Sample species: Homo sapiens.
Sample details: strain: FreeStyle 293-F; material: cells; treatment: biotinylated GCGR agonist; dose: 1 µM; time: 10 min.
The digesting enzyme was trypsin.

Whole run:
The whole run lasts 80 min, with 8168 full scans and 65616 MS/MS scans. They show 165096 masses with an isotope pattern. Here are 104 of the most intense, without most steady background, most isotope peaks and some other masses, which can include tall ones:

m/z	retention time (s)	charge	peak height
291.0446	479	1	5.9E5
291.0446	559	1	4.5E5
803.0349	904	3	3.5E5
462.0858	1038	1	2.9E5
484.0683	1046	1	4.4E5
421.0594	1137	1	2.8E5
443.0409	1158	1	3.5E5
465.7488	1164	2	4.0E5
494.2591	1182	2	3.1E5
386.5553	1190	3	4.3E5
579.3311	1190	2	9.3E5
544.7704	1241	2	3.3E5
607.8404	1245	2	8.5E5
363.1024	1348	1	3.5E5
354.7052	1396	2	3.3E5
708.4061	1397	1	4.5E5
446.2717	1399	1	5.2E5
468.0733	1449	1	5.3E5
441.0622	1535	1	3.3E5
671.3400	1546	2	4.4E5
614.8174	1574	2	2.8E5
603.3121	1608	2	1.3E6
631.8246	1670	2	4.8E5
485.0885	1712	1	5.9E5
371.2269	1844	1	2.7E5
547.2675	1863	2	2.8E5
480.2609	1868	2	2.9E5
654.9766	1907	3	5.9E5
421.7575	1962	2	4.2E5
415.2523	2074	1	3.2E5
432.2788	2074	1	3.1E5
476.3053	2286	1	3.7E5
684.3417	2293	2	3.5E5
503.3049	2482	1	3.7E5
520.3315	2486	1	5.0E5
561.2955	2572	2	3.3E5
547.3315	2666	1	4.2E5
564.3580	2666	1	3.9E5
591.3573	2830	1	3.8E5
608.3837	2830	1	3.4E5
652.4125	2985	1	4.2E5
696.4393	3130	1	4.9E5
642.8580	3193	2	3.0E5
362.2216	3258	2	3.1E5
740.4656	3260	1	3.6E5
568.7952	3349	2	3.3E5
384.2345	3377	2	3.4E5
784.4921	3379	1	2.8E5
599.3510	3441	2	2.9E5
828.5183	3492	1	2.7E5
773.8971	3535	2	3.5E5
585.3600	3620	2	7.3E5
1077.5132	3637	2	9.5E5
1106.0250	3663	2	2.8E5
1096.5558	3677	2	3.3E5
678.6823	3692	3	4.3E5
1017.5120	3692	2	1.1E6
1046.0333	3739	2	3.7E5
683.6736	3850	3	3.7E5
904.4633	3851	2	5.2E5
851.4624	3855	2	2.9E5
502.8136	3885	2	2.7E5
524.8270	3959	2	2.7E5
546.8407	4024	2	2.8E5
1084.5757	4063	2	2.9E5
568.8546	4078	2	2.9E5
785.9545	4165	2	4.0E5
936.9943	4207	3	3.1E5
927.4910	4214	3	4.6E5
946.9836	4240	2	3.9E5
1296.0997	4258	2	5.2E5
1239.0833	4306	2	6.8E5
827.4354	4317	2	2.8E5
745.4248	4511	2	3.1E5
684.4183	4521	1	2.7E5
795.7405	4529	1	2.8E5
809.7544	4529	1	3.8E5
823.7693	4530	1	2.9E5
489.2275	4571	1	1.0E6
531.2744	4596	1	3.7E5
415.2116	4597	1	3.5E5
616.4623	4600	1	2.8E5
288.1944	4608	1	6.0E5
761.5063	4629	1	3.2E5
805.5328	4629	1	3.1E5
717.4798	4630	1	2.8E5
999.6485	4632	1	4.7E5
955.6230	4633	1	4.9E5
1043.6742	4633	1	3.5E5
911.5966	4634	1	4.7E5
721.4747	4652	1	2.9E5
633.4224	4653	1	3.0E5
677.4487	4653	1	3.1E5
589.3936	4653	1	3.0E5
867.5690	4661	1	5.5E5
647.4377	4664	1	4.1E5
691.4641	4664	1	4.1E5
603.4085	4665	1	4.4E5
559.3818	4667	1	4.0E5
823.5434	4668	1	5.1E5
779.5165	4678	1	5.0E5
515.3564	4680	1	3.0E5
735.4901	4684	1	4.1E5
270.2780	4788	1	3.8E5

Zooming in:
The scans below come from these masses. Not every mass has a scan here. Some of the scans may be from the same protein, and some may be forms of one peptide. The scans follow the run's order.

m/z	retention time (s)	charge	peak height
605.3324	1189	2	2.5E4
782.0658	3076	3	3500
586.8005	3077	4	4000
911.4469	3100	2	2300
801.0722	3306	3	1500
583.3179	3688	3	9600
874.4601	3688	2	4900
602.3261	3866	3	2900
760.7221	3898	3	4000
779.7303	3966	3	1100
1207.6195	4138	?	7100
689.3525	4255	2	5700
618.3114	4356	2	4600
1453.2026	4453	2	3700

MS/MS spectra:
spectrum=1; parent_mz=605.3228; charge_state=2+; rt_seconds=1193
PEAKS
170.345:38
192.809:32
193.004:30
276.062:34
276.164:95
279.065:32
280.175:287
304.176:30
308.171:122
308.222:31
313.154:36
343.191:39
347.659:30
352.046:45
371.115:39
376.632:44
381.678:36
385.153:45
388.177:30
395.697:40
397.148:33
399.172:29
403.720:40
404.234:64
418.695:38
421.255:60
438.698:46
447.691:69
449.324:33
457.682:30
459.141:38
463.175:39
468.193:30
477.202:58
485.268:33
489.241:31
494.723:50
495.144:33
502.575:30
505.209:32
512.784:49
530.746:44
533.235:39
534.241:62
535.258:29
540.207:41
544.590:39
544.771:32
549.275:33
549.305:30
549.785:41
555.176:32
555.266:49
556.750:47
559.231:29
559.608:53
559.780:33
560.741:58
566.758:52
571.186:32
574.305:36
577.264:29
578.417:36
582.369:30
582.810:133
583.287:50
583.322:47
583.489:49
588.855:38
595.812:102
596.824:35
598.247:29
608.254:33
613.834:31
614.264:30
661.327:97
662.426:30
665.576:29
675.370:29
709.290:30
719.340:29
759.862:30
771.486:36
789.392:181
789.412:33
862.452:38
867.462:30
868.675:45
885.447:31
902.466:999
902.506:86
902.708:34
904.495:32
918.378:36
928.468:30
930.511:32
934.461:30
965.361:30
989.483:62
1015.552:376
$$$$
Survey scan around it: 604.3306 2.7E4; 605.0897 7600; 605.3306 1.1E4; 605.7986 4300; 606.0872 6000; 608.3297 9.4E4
Assignment: H(cam)ILQQQETR
Reliability: 55%
Could also be: (cam)-HILQQQETR - 30%
The site of the modification is ambiguous.
Peak assignments (first sequence): y2 = 276.164, a2 = 280.175, b2 = 308.171, y3-NH3 = 388.177, b3 = 421.255, b4 = 549.305, y5 = 661.327, y6 = 789.392, y7-NH3 = 885.447, y7 = 902.466, b7 = 934.461, y8 = 1015.552

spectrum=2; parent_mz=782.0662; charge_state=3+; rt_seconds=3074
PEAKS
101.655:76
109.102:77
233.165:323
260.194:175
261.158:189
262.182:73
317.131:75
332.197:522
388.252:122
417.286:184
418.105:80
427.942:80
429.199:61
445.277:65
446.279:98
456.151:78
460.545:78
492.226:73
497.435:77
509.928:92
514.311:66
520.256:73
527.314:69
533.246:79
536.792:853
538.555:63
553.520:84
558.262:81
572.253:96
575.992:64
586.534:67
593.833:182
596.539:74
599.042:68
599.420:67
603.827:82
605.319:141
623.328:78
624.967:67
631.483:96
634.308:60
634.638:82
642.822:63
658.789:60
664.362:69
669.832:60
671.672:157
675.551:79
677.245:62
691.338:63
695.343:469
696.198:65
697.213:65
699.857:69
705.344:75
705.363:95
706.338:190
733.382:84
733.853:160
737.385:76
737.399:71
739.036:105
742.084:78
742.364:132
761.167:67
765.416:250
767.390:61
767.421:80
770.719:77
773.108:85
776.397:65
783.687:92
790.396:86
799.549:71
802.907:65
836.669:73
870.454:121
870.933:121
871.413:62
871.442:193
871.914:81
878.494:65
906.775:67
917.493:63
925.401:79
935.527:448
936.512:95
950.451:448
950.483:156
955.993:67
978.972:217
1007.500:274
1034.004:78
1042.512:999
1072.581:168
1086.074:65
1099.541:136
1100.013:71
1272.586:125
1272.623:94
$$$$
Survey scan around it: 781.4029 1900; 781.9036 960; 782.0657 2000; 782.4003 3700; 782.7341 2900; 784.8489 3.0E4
Assignment: FIALC(cam)HENSSLHGITFEQIK
Reliability: 99%
Could also be: none close
Peak assignments: a2 = 233.165, y2 = 260.194, b2 = 261.158, b3 = 332.197, y3 = 388.252, a4 = 417.286, b4 = 445.277, y9²⁺ = 536.792, b5 = 605.319, y5 = 664.362, y18³⁺ = 695.343, b12²⁺ = 705.344, b13²⁺ = 733.853, y13²⁺ = 737.385, b6 = 742.364, y6 = 765.416, p-NH3³⁺ = 776.397, b14²⁺ = 790.396, y15²⁺ = 870.454, b7 = 871.413, y7 = 878.494, y8-H2O = 917.493, y8 = 935.527, y16²⁺ = 950.451, b17²⁺ = 978.972, b18-H2O²⁺ = 1034.004, y18²⁺ = 1042.512, y9 = 1072.581, b19²⁺ = 1099.541, b11 = 1272.586

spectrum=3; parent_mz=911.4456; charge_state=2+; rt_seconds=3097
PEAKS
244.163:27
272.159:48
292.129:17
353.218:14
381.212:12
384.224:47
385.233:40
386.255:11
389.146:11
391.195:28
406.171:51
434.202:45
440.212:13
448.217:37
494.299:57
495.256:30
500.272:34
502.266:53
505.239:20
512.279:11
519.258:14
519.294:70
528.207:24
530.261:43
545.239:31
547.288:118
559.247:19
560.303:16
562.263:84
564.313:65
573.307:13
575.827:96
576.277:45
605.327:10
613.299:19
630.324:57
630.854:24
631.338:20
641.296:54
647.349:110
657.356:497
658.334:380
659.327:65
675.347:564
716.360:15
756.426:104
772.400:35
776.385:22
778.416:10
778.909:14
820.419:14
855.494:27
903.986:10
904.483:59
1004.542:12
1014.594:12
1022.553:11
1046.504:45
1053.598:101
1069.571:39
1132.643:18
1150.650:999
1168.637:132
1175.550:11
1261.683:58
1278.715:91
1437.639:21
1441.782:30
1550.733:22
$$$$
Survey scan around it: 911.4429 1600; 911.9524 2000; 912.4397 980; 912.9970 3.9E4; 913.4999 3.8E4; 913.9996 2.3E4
Assignment: (cam)-TIIDFEPNETTDLEK
Reliability: 40%
Could also be: something else - 60%
Peak assignments: a2 = 244.163, b2 = 272.159, b4 = 500.272, b5 = 647.349, b6 = 776.385, y9 = 1046.504, y10 = 1175.550, y12 = 1437.639, y13 = 1550.733

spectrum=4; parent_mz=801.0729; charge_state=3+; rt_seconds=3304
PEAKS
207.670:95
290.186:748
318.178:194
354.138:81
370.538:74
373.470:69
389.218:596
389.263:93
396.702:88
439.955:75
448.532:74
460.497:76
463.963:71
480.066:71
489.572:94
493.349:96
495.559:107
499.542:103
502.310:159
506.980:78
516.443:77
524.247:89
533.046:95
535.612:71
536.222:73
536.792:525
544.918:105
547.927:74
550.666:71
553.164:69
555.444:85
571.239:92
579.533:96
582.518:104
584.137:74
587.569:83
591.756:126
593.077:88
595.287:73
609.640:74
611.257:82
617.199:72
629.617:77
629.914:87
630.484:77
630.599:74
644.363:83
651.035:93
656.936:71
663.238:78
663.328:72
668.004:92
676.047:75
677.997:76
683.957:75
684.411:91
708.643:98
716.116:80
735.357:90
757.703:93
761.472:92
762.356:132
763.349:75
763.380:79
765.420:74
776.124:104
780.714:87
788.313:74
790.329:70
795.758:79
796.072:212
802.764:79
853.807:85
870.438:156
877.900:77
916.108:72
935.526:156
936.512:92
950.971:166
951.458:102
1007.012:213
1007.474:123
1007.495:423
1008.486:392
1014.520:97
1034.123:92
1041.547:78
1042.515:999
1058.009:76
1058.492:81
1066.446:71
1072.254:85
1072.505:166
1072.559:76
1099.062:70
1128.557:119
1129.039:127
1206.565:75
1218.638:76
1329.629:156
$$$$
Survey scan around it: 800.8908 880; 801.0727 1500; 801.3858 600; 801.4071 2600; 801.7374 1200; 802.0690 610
Relative to scan 2, this peptide measures about 57.02 Da heavier. The peaks in common include that scan's y6, y8, y9, y9²⁺, y15²⁺ and y18²⁺. Shifted by that mass, divided by the ion's charge: that scan's b2 to 318.178, b3 to 389.218, b4 to 502.310, b11 to 1329.629, b13²⁺ to 762.356.
Assignment: (cam)-FIALC(cam)HENSSLHGITFEQIK
Reliability: 85%
Could also be: something else - 15%
Peak assignments: a2 = 290.186, b2 = 318.178, b3 = 389.218, b4 = 502.310, y9²⁺ = 536.792, b13²⁺ = 762.356, y6 = 765.420, y15²⁺ = 870.438, y8 = 935.526, y17²⁺ = 1007.012, b17²⁺ = 1007.474, y18²⁺ = 1042.515, y9 = 1072.559, y19²⁺ = 1099.062, b11 = 1329.629

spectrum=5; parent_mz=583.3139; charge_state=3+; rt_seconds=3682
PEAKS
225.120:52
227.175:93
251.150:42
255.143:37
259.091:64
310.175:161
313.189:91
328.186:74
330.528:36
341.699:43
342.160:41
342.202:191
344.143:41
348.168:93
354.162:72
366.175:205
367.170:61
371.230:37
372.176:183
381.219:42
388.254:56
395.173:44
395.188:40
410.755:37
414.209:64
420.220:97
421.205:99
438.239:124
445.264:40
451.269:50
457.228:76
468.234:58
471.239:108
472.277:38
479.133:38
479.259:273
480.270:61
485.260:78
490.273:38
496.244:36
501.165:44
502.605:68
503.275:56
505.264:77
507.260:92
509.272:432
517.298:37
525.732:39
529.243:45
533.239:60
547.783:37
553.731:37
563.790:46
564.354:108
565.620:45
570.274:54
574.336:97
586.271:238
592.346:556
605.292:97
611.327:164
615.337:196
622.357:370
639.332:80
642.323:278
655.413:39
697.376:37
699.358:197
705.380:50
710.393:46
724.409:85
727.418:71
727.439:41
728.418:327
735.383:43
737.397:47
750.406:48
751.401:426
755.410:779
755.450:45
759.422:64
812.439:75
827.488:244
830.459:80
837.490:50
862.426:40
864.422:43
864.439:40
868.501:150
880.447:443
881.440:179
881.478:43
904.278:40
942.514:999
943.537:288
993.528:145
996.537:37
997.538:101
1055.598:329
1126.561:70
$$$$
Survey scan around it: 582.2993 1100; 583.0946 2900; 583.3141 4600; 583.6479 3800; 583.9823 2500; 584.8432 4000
Assignment: LHDLLYIEEIAQYK
Reliability: 99%
Could also be: none close
Peak assignments: internal LL = 227.175, b2 = 251.150, y4²⁺ = 255.143, internal EE = 259.091, y2 = 310.175, internal IAQ = 313.189, internal DLL = 342.202, b3-H2O = 348.168, b3 = 366.175, internal IEE = 372.176, y3-NH3 = 421.205, y3 = 438.239, a4 = 451.269, b4 = 479.259, internal IEEI = 485.260, b8-H2O²⁺ = 490.273, internal DLLY = 505.264, y4 = 509.272, b9²⁺ = 563.790, a5 = 564.354, y9-NH3²⁺ = 570.274, b5-H2O = 574.336, b5 = 592.346, b10-H2O²⁺ = 611.327, y5 = 622.357, a6 = 727.418, b6-H2O = 737.397, y6 = 751.401, b6 = 755.410, y7-H2O = 862.426, b7 = 868.501, y7 = 880.447, y8 = 993.528, b8 = 997.538, b9 = 1126.561

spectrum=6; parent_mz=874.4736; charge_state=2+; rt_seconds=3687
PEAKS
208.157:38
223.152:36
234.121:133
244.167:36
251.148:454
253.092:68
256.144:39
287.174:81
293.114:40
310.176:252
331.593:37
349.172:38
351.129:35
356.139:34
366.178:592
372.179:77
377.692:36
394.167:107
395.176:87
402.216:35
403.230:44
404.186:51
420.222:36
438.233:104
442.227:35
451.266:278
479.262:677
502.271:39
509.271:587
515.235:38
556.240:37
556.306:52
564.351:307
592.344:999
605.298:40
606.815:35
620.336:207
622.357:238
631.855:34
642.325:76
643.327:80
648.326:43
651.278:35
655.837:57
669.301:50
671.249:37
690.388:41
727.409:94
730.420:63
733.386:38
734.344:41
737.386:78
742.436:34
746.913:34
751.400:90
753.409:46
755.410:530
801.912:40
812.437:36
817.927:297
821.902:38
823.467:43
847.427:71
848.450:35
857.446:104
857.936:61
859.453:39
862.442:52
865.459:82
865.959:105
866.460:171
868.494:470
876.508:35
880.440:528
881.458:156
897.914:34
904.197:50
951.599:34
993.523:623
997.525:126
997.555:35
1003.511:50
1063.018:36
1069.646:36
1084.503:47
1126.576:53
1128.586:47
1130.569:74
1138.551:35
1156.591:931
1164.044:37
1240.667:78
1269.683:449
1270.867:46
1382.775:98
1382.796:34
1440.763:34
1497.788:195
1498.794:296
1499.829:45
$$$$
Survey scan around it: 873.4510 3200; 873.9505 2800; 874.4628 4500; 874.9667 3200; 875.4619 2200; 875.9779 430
The same neutral mass as scan 5, in a different charge state and at about the same time. Recurring here: that scan's b9, y2, y3, y4, y5, y6, y7 and y8.
Assignment: LHDLLYIEEIAQYK
Reliability: 99%
Could also be: none close
Peak assignments: a2 = 223.152, b2 = 251.148, internal HD = 253.092, y2 = 310.176, b3 = 366.178, internal IEE = 372.179, y3-H2O = 420.222, y3 = 438.233, internal EIAQ = 442.227, a4 = 451.266, b4 = 479.262, y4 = 509.271, a5 = 564.351, b5 = 592.344, b10²⁺ = 620.336, y5 = 622.357, y6-H2O = 733.386, b6-H2O = 737.386, y6 = 751.400, b6 = 755.410, y13²⁺ = 817.927, y7-H2O = 862.442, p-H2O²⁺ = 865.459, p-NH3²⁺ = 865.959, p-NH3²⁺ 13C = 866.460, b7 = 868.494, y7 = 880.440, y8 = 993.523, b8 = 997.525, b9 = 1126.576, y9 = 1156.591, y10 = 1269.683, y11 = 1382.775, y12 = 1497.788, y12 13C = 1498.794

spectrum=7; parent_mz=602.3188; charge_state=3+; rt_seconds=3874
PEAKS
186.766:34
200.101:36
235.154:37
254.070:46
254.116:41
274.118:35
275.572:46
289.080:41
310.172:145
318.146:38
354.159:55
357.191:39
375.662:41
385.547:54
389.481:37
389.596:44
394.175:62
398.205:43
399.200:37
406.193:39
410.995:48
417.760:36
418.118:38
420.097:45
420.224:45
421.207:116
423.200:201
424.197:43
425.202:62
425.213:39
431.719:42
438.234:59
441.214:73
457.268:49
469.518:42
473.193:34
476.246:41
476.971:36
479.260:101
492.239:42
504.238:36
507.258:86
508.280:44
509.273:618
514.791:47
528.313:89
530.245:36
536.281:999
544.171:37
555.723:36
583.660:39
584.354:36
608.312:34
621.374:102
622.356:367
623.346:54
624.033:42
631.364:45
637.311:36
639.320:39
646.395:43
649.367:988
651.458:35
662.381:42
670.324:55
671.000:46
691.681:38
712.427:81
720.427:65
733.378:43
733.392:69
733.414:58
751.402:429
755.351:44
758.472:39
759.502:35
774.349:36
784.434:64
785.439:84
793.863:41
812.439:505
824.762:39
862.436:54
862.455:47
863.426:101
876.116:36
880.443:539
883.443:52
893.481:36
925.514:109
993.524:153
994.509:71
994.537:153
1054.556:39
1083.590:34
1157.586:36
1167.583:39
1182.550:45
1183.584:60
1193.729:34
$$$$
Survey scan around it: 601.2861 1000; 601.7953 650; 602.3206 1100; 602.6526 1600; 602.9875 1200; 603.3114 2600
Against scan 6, the neutral mass is about 57.00 Da heavier. Recurring here: scan 6's y2, y3, y4, y5, y6, y7 and y8. Moved by the same mass: scan 6's b7 to 925.514, b9 to 1183.584.
Assignment: (cam)-LHDLLYIEEIAQYK
Reliability: 65%
Could also be: LH(cam)DLLYIEEIAQYK - 5%; something else - 30%
The site of the modification is ambiguous.
Peak assignments (first sequence): y2 = 310.172, y3-H2O = 420.224, y3-NH3 = 421.207, b3 = 423.200, y7-H2O²⁺ = 431.719, y3 = 438.234, internal HDLL = 479.260, y4-NH3 = 492.239, y4 = 509.273, b4 = 536.281, a5 = 621.374, y5 = 622.356, b5-H2O = 631.364, b5 = 649.367, y6-H2O = 733.392, y6 = 751.402, a6 = 784.434, b6 = 812.439, y7-H2O = 862.436, y7-NH3 = 863.426, y7 = 880.443, b7 = 925.514, y8 = 993.524, b8 = 1054.556, b9 = 1183.584

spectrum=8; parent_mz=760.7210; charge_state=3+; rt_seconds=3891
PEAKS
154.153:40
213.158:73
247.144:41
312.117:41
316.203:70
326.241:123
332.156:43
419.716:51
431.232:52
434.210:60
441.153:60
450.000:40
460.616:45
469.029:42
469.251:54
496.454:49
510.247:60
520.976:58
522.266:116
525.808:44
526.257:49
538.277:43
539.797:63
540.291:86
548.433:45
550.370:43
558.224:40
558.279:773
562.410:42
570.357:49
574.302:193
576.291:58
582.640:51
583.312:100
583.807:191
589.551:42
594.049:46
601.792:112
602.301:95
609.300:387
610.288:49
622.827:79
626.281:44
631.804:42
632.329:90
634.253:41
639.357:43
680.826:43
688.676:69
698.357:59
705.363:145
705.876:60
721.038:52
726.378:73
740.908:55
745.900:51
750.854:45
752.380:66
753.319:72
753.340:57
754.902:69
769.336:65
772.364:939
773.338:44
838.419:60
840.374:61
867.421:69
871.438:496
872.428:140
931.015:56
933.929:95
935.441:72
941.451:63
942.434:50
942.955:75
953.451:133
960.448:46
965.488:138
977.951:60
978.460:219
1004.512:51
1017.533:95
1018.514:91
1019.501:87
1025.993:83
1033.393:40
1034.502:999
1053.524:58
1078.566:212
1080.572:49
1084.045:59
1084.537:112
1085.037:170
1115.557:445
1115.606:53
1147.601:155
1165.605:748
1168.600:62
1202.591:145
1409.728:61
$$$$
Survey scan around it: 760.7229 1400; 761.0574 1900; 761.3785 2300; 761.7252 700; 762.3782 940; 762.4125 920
Assignment: IVLAGDHMQLSPFVYSEFAR
Reliability: 99%
Could also be: none close
Peak assignments: b2 = 213.158, internal FV = 247.144, b3 = 326.241, internal SPFV = 431.232, internal GDHM = 441.153, internal HMQL = 510.247, y4 = 522.266, b10²⁺ = 539.797, y9²⁺ = 558.279, b11-H2O²⁺ = 574.302, b11²⁺ = 583.312, y10²⁺ = 601.792, y5 = 609.300, b12-H2O²⁺ = 622.827, b13²⁺ = 705.363, b14-H2O²⁺ = 745.900, b14²⁺ = 754.902, y6 = 772.364, y7 = 871.438, y16-NH3²⁺ = 933.929, y16²⁺ = 942.434, b9 = 965.488, y17²⁺ = 977.951, y8 = 1018.514, y18-NH3²⁺ = 1025.993, y18²⁺ = 1034.502, b19²⁺ = 1053.524, b10 = 1078.566, y19²⁺ = 1084.045, y9 = 1115.557, b11-H2O = 1147.601, b11 = 1165.605, y10 = 1202.591, b13 = 1409.728

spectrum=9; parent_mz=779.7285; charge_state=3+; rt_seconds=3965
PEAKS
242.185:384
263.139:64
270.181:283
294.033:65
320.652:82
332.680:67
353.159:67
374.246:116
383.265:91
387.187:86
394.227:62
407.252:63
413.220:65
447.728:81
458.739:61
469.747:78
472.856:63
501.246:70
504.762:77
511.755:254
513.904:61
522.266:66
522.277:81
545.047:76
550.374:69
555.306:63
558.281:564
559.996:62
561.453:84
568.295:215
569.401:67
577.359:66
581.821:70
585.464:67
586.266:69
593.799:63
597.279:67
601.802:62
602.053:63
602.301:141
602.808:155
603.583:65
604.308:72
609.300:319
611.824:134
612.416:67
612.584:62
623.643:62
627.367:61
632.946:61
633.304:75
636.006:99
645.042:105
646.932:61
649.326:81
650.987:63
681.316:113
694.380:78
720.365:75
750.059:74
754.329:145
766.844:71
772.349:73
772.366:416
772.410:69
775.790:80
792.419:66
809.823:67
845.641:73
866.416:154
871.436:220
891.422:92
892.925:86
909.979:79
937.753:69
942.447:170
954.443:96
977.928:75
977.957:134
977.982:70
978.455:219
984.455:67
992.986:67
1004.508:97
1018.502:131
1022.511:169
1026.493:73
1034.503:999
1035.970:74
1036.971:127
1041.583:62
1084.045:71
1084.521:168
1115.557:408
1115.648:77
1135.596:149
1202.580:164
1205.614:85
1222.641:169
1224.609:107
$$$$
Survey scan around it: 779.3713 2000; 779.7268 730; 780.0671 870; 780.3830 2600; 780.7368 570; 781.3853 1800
Against scan 8, this peptide measures about 57.02 Da heavier. The peaks in common include that scan's y9, y9²⁺, y10, y10²⁺, y16²⁺, y17²⁺, y18²⁺ and y19²⁺. Moved by the same mass, divided by the ion's charge: scan 8's b2 to 270.181, b3 to 383.265, b9 to 1022.511, b10 to 1135.596, b10²⁺ to 568.295.
Assignment: (cam)-IVLAGDHMQLSPFVYSEFAR
Reliability: 70%
Could also be: something else - 30%
Peak assignments: a2 = 242.185, internal VY = 263.139, b2 = 270.181, b3 = 383.265, b8²⁺ = 447.728, y8-NH3²⁺ = 501.246, b9²⁺ = 511.755, y4 = 522.266, y9²⁺ = 558.281, b10²⁺ = 568.295, y10²⁺ = 601.802, b11-H2O²⁺ = 602.808, y5 = 609.300, b11²⁺ = 611.824, y11-H2O²⁺ = 649.326, y6 = 772.366, y7 = 871.436, y16²⁺ = 942.447, y17²⁺ = 977.957, y17²⁺ 13C = 978.455, b9-H2O = 1004.508, y8 = 1018.502, b9 = 1022.511, y18²⁺ = 1034.503, y19²⁺ = 1084.045, y9 = 1115.557, b10 = 1135.596, y10 = 1202.580, b11-NH3 = 1205.614, b11 = 1222.641

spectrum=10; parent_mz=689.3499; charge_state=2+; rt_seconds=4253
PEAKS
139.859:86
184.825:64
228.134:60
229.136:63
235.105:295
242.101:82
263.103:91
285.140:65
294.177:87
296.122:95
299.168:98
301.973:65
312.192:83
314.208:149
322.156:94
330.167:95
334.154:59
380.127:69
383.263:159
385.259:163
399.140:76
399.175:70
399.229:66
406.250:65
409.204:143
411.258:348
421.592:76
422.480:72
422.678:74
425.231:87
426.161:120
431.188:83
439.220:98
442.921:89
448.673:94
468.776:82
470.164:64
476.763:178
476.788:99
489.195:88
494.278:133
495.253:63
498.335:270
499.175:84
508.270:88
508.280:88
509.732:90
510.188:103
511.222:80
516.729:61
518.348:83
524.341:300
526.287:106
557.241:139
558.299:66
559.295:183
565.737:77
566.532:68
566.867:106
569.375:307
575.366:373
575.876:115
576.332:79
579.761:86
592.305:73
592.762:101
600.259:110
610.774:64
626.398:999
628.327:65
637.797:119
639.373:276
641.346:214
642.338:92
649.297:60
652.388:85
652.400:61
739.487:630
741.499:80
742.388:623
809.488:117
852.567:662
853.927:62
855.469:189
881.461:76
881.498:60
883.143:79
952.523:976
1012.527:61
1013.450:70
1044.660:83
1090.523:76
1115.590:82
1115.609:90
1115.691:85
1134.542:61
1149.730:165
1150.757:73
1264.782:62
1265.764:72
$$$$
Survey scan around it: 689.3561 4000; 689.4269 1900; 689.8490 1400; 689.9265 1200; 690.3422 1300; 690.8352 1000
Assignment: DFYPLTFFTAR
Reliability: 99%
Could also be: none close
Peak assignments: a2 = 235.105, b2 = 263.103, internal PLT = 312.192, b3 = 426.161, y8²⁺ = 476.763, y4 = 494.278, y9²⁺ = 558.299, y5 = 641.346, y6 = 742.388, y7 = 855.469, y8 = 952.523, y9 = 1115.590
Probable co-eluting peptide: IDPTVLLGALPLR, 2+, precursor 689.43. Ions: y3 = 385.259, b5 = 526.287, y5 = 569.375, y6 = 626.398, b6 = 639.373, y7 = 739.487, y8 = 852.567, y11 = 1149.730

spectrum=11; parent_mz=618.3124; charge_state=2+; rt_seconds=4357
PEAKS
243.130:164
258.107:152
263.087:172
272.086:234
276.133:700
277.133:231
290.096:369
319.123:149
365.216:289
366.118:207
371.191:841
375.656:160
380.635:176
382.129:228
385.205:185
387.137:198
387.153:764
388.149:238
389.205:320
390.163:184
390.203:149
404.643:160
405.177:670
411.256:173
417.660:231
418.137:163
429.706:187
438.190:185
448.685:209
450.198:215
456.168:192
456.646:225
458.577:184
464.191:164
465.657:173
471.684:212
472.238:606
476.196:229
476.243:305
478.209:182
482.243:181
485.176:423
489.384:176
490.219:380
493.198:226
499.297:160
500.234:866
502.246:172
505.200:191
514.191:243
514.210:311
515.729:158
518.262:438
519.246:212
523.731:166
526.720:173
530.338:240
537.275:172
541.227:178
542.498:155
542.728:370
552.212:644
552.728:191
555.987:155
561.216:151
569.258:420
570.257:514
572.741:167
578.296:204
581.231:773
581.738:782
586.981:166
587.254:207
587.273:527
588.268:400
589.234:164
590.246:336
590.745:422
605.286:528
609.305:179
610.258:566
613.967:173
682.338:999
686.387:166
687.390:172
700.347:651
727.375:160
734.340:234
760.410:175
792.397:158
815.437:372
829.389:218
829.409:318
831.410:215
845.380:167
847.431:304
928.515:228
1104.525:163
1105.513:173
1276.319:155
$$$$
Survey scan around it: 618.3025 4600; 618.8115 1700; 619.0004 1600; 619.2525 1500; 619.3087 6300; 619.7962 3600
Assignment: SSDPLSLFQEL
Reliability: 99%
Could also be: none close
Peak assignments: y2-H2O = 243.130, b3-H2O = 272.086, b3 = 290.096, y3-H2O = 371.191, b4 = 387.153, y3 = 389.205, internal FQE = 405.177, b5 = 500.234, y4-H2O = 518.262, y4-NH3 = 519.246, b6-H2O = 569.258, b6 = 587.273, p-H2O²⁺ = 609.305, b7-H2O = 682.338, internal PLSLFQ = 686.387, b7 = 700.347, b8-H2O = 829.409, b8 = 847.431, y8-H2O = 928.515, b10 = 1104.525

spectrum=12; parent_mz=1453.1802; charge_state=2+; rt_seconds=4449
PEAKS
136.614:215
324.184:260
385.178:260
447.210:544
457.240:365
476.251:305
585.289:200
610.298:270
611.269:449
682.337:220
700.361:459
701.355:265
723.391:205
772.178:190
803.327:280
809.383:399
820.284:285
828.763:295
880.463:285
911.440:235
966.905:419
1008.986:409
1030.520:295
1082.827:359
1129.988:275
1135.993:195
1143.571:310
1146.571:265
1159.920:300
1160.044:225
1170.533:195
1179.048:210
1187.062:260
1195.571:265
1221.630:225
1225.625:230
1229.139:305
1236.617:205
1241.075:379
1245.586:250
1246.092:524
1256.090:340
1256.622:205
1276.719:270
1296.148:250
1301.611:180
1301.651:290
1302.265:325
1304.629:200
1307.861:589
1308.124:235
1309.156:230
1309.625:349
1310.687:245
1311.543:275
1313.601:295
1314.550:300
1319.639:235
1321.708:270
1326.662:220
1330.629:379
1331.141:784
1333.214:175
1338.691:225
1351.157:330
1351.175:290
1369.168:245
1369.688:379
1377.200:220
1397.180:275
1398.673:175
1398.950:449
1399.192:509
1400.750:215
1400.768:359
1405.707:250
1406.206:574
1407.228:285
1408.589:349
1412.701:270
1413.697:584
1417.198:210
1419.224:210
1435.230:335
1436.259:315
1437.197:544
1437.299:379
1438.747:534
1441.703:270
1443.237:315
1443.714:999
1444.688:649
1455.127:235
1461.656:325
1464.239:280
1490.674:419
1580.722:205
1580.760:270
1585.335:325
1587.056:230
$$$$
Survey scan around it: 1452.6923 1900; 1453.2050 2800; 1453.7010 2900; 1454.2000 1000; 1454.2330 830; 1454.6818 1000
Assignment: SSDPLSLFQELSLGSSSGSN(deam)GFYSYFK
Reliability: 25%
Could also be: SSDPLSLFQELSLGSSSGSNGFYSYFK isolated at M+1 - 20%; something else - 55%
Either deamidation, or the instrument picked a heavier isotope.
Peak assignments (first sequence): y3 = 457.240, b7-H2O = 682.337, b7 = 700.361, y7 = 911.440, y21²⁺ = 1160.044, y10 = 1170.533, b12 = 1304.629, p-NH3²⁺ = 1444.688

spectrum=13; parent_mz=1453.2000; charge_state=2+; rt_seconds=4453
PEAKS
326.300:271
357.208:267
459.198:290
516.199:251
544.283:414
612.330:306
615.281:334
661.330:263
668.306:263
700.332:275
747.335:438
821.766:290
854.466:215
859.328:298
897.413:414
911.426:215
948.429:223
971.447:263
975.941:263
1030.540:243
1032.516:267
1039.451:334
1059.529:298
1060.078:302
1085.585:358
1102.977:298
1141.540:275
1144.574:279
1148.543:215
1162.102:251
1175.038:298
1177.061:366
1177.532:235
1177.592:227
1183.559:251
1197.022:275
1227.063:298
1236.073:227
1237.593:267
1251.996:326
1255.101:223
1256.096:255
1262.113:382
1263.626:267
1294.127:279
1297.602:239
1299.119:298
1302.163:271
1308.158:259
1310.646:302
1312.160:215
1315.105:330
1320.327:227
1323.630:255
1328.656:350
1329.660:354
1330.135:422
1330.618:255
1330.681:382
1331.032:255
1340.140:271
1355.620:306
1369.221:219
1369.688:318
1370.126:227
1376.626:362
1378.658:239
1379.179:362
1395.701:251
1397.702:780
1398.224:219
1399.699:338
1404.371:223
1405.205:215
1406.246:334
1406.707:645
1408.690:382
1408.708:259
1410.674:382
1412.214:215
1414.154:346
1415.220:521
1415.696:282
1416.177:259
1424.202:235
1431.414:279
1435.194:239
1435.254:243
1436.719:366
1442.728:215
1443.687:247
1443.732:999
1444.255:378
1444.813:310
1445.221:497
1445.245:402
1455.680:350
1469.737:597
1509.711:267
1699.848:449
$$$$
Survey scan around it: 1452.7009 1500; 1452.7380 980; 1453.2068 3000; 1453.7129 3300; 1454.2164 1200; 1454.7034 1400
Assignment: SSDPLSLFQELSLGSSSGSNGFYSYFK isolated at M+1
Reliability: 45%
Could also be: SSDPLSLFQELSLGSSSGSN(deam)GFYSYFK - 10%; PM(ox)VTVEC(cam)EVAEVTGRAGHPVLYC(cam)SAR isolated at M+1 - 5%; something else - 40%
Peak assignments (first sequence): y4 = 544.283, y7 = 911.426, y24-H2O²⁺ = 1299.119, y24²⁺ = 1308.158, b13-H2O = 1399.699, p-H2O²⁺ = 1443.687

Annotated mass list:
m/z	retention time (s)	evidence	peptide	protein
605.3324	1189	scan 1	H(cam)ILQQQETR (site uncertain)	HELZ
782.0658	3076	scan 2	FIALC(cam)HENSSLHGITFEQIK	HELZ
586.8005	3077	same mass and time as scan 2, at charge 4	FIALC(cam)HENSSLHGITFEQIK	HELZ
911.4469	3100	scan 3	(cam)-TIIDFEPNETTDLEK (only a guess)	HELZ, if the peptide is right
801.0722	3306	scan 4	(cam)-FIALC(cam)HENSSLHGITFEQIK	HELZ
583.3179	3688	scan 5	LHDLLYIEEIAQYK	HELZ
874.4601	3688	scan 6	LHDLLYIEEIAQYK	HELZ
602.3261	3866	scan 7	(cam)-LHDLLYIEEIAQYK (uncertain)	HELZ, if the peptide is right
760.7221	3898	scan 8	IVLAGDHMQLSPFVYSEFAR	HELZ
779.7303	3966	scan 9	(cam)-IVLAGDHMQLSPFVYSEFAR (uncertain)	HELZ, if the peptide is right
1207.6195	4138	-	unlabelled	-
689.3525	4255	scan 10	DFYPLTFFTAR	HELZ
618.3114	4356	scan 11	SSDPLSLFQEL	HELZ
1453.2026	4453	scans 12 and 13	SSDPLSLFQELSLGSSSGSNGFYSYFK isolated at M+1 (only a guess)	HELZ, if the peptide is right

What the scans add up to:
- Scans 1, 2, 4, 5, 6, 8, 10 and 11: 6 peptides of Probable helicase with zinc finger domain (HELZ, P42694). These scans cover residues 460-473, 684-692, 817-836, 896-906, 1067-1086 and 1916-1926 of its 1942 residues. Scans 3, 7, 9, 12 and 13 may belong here too.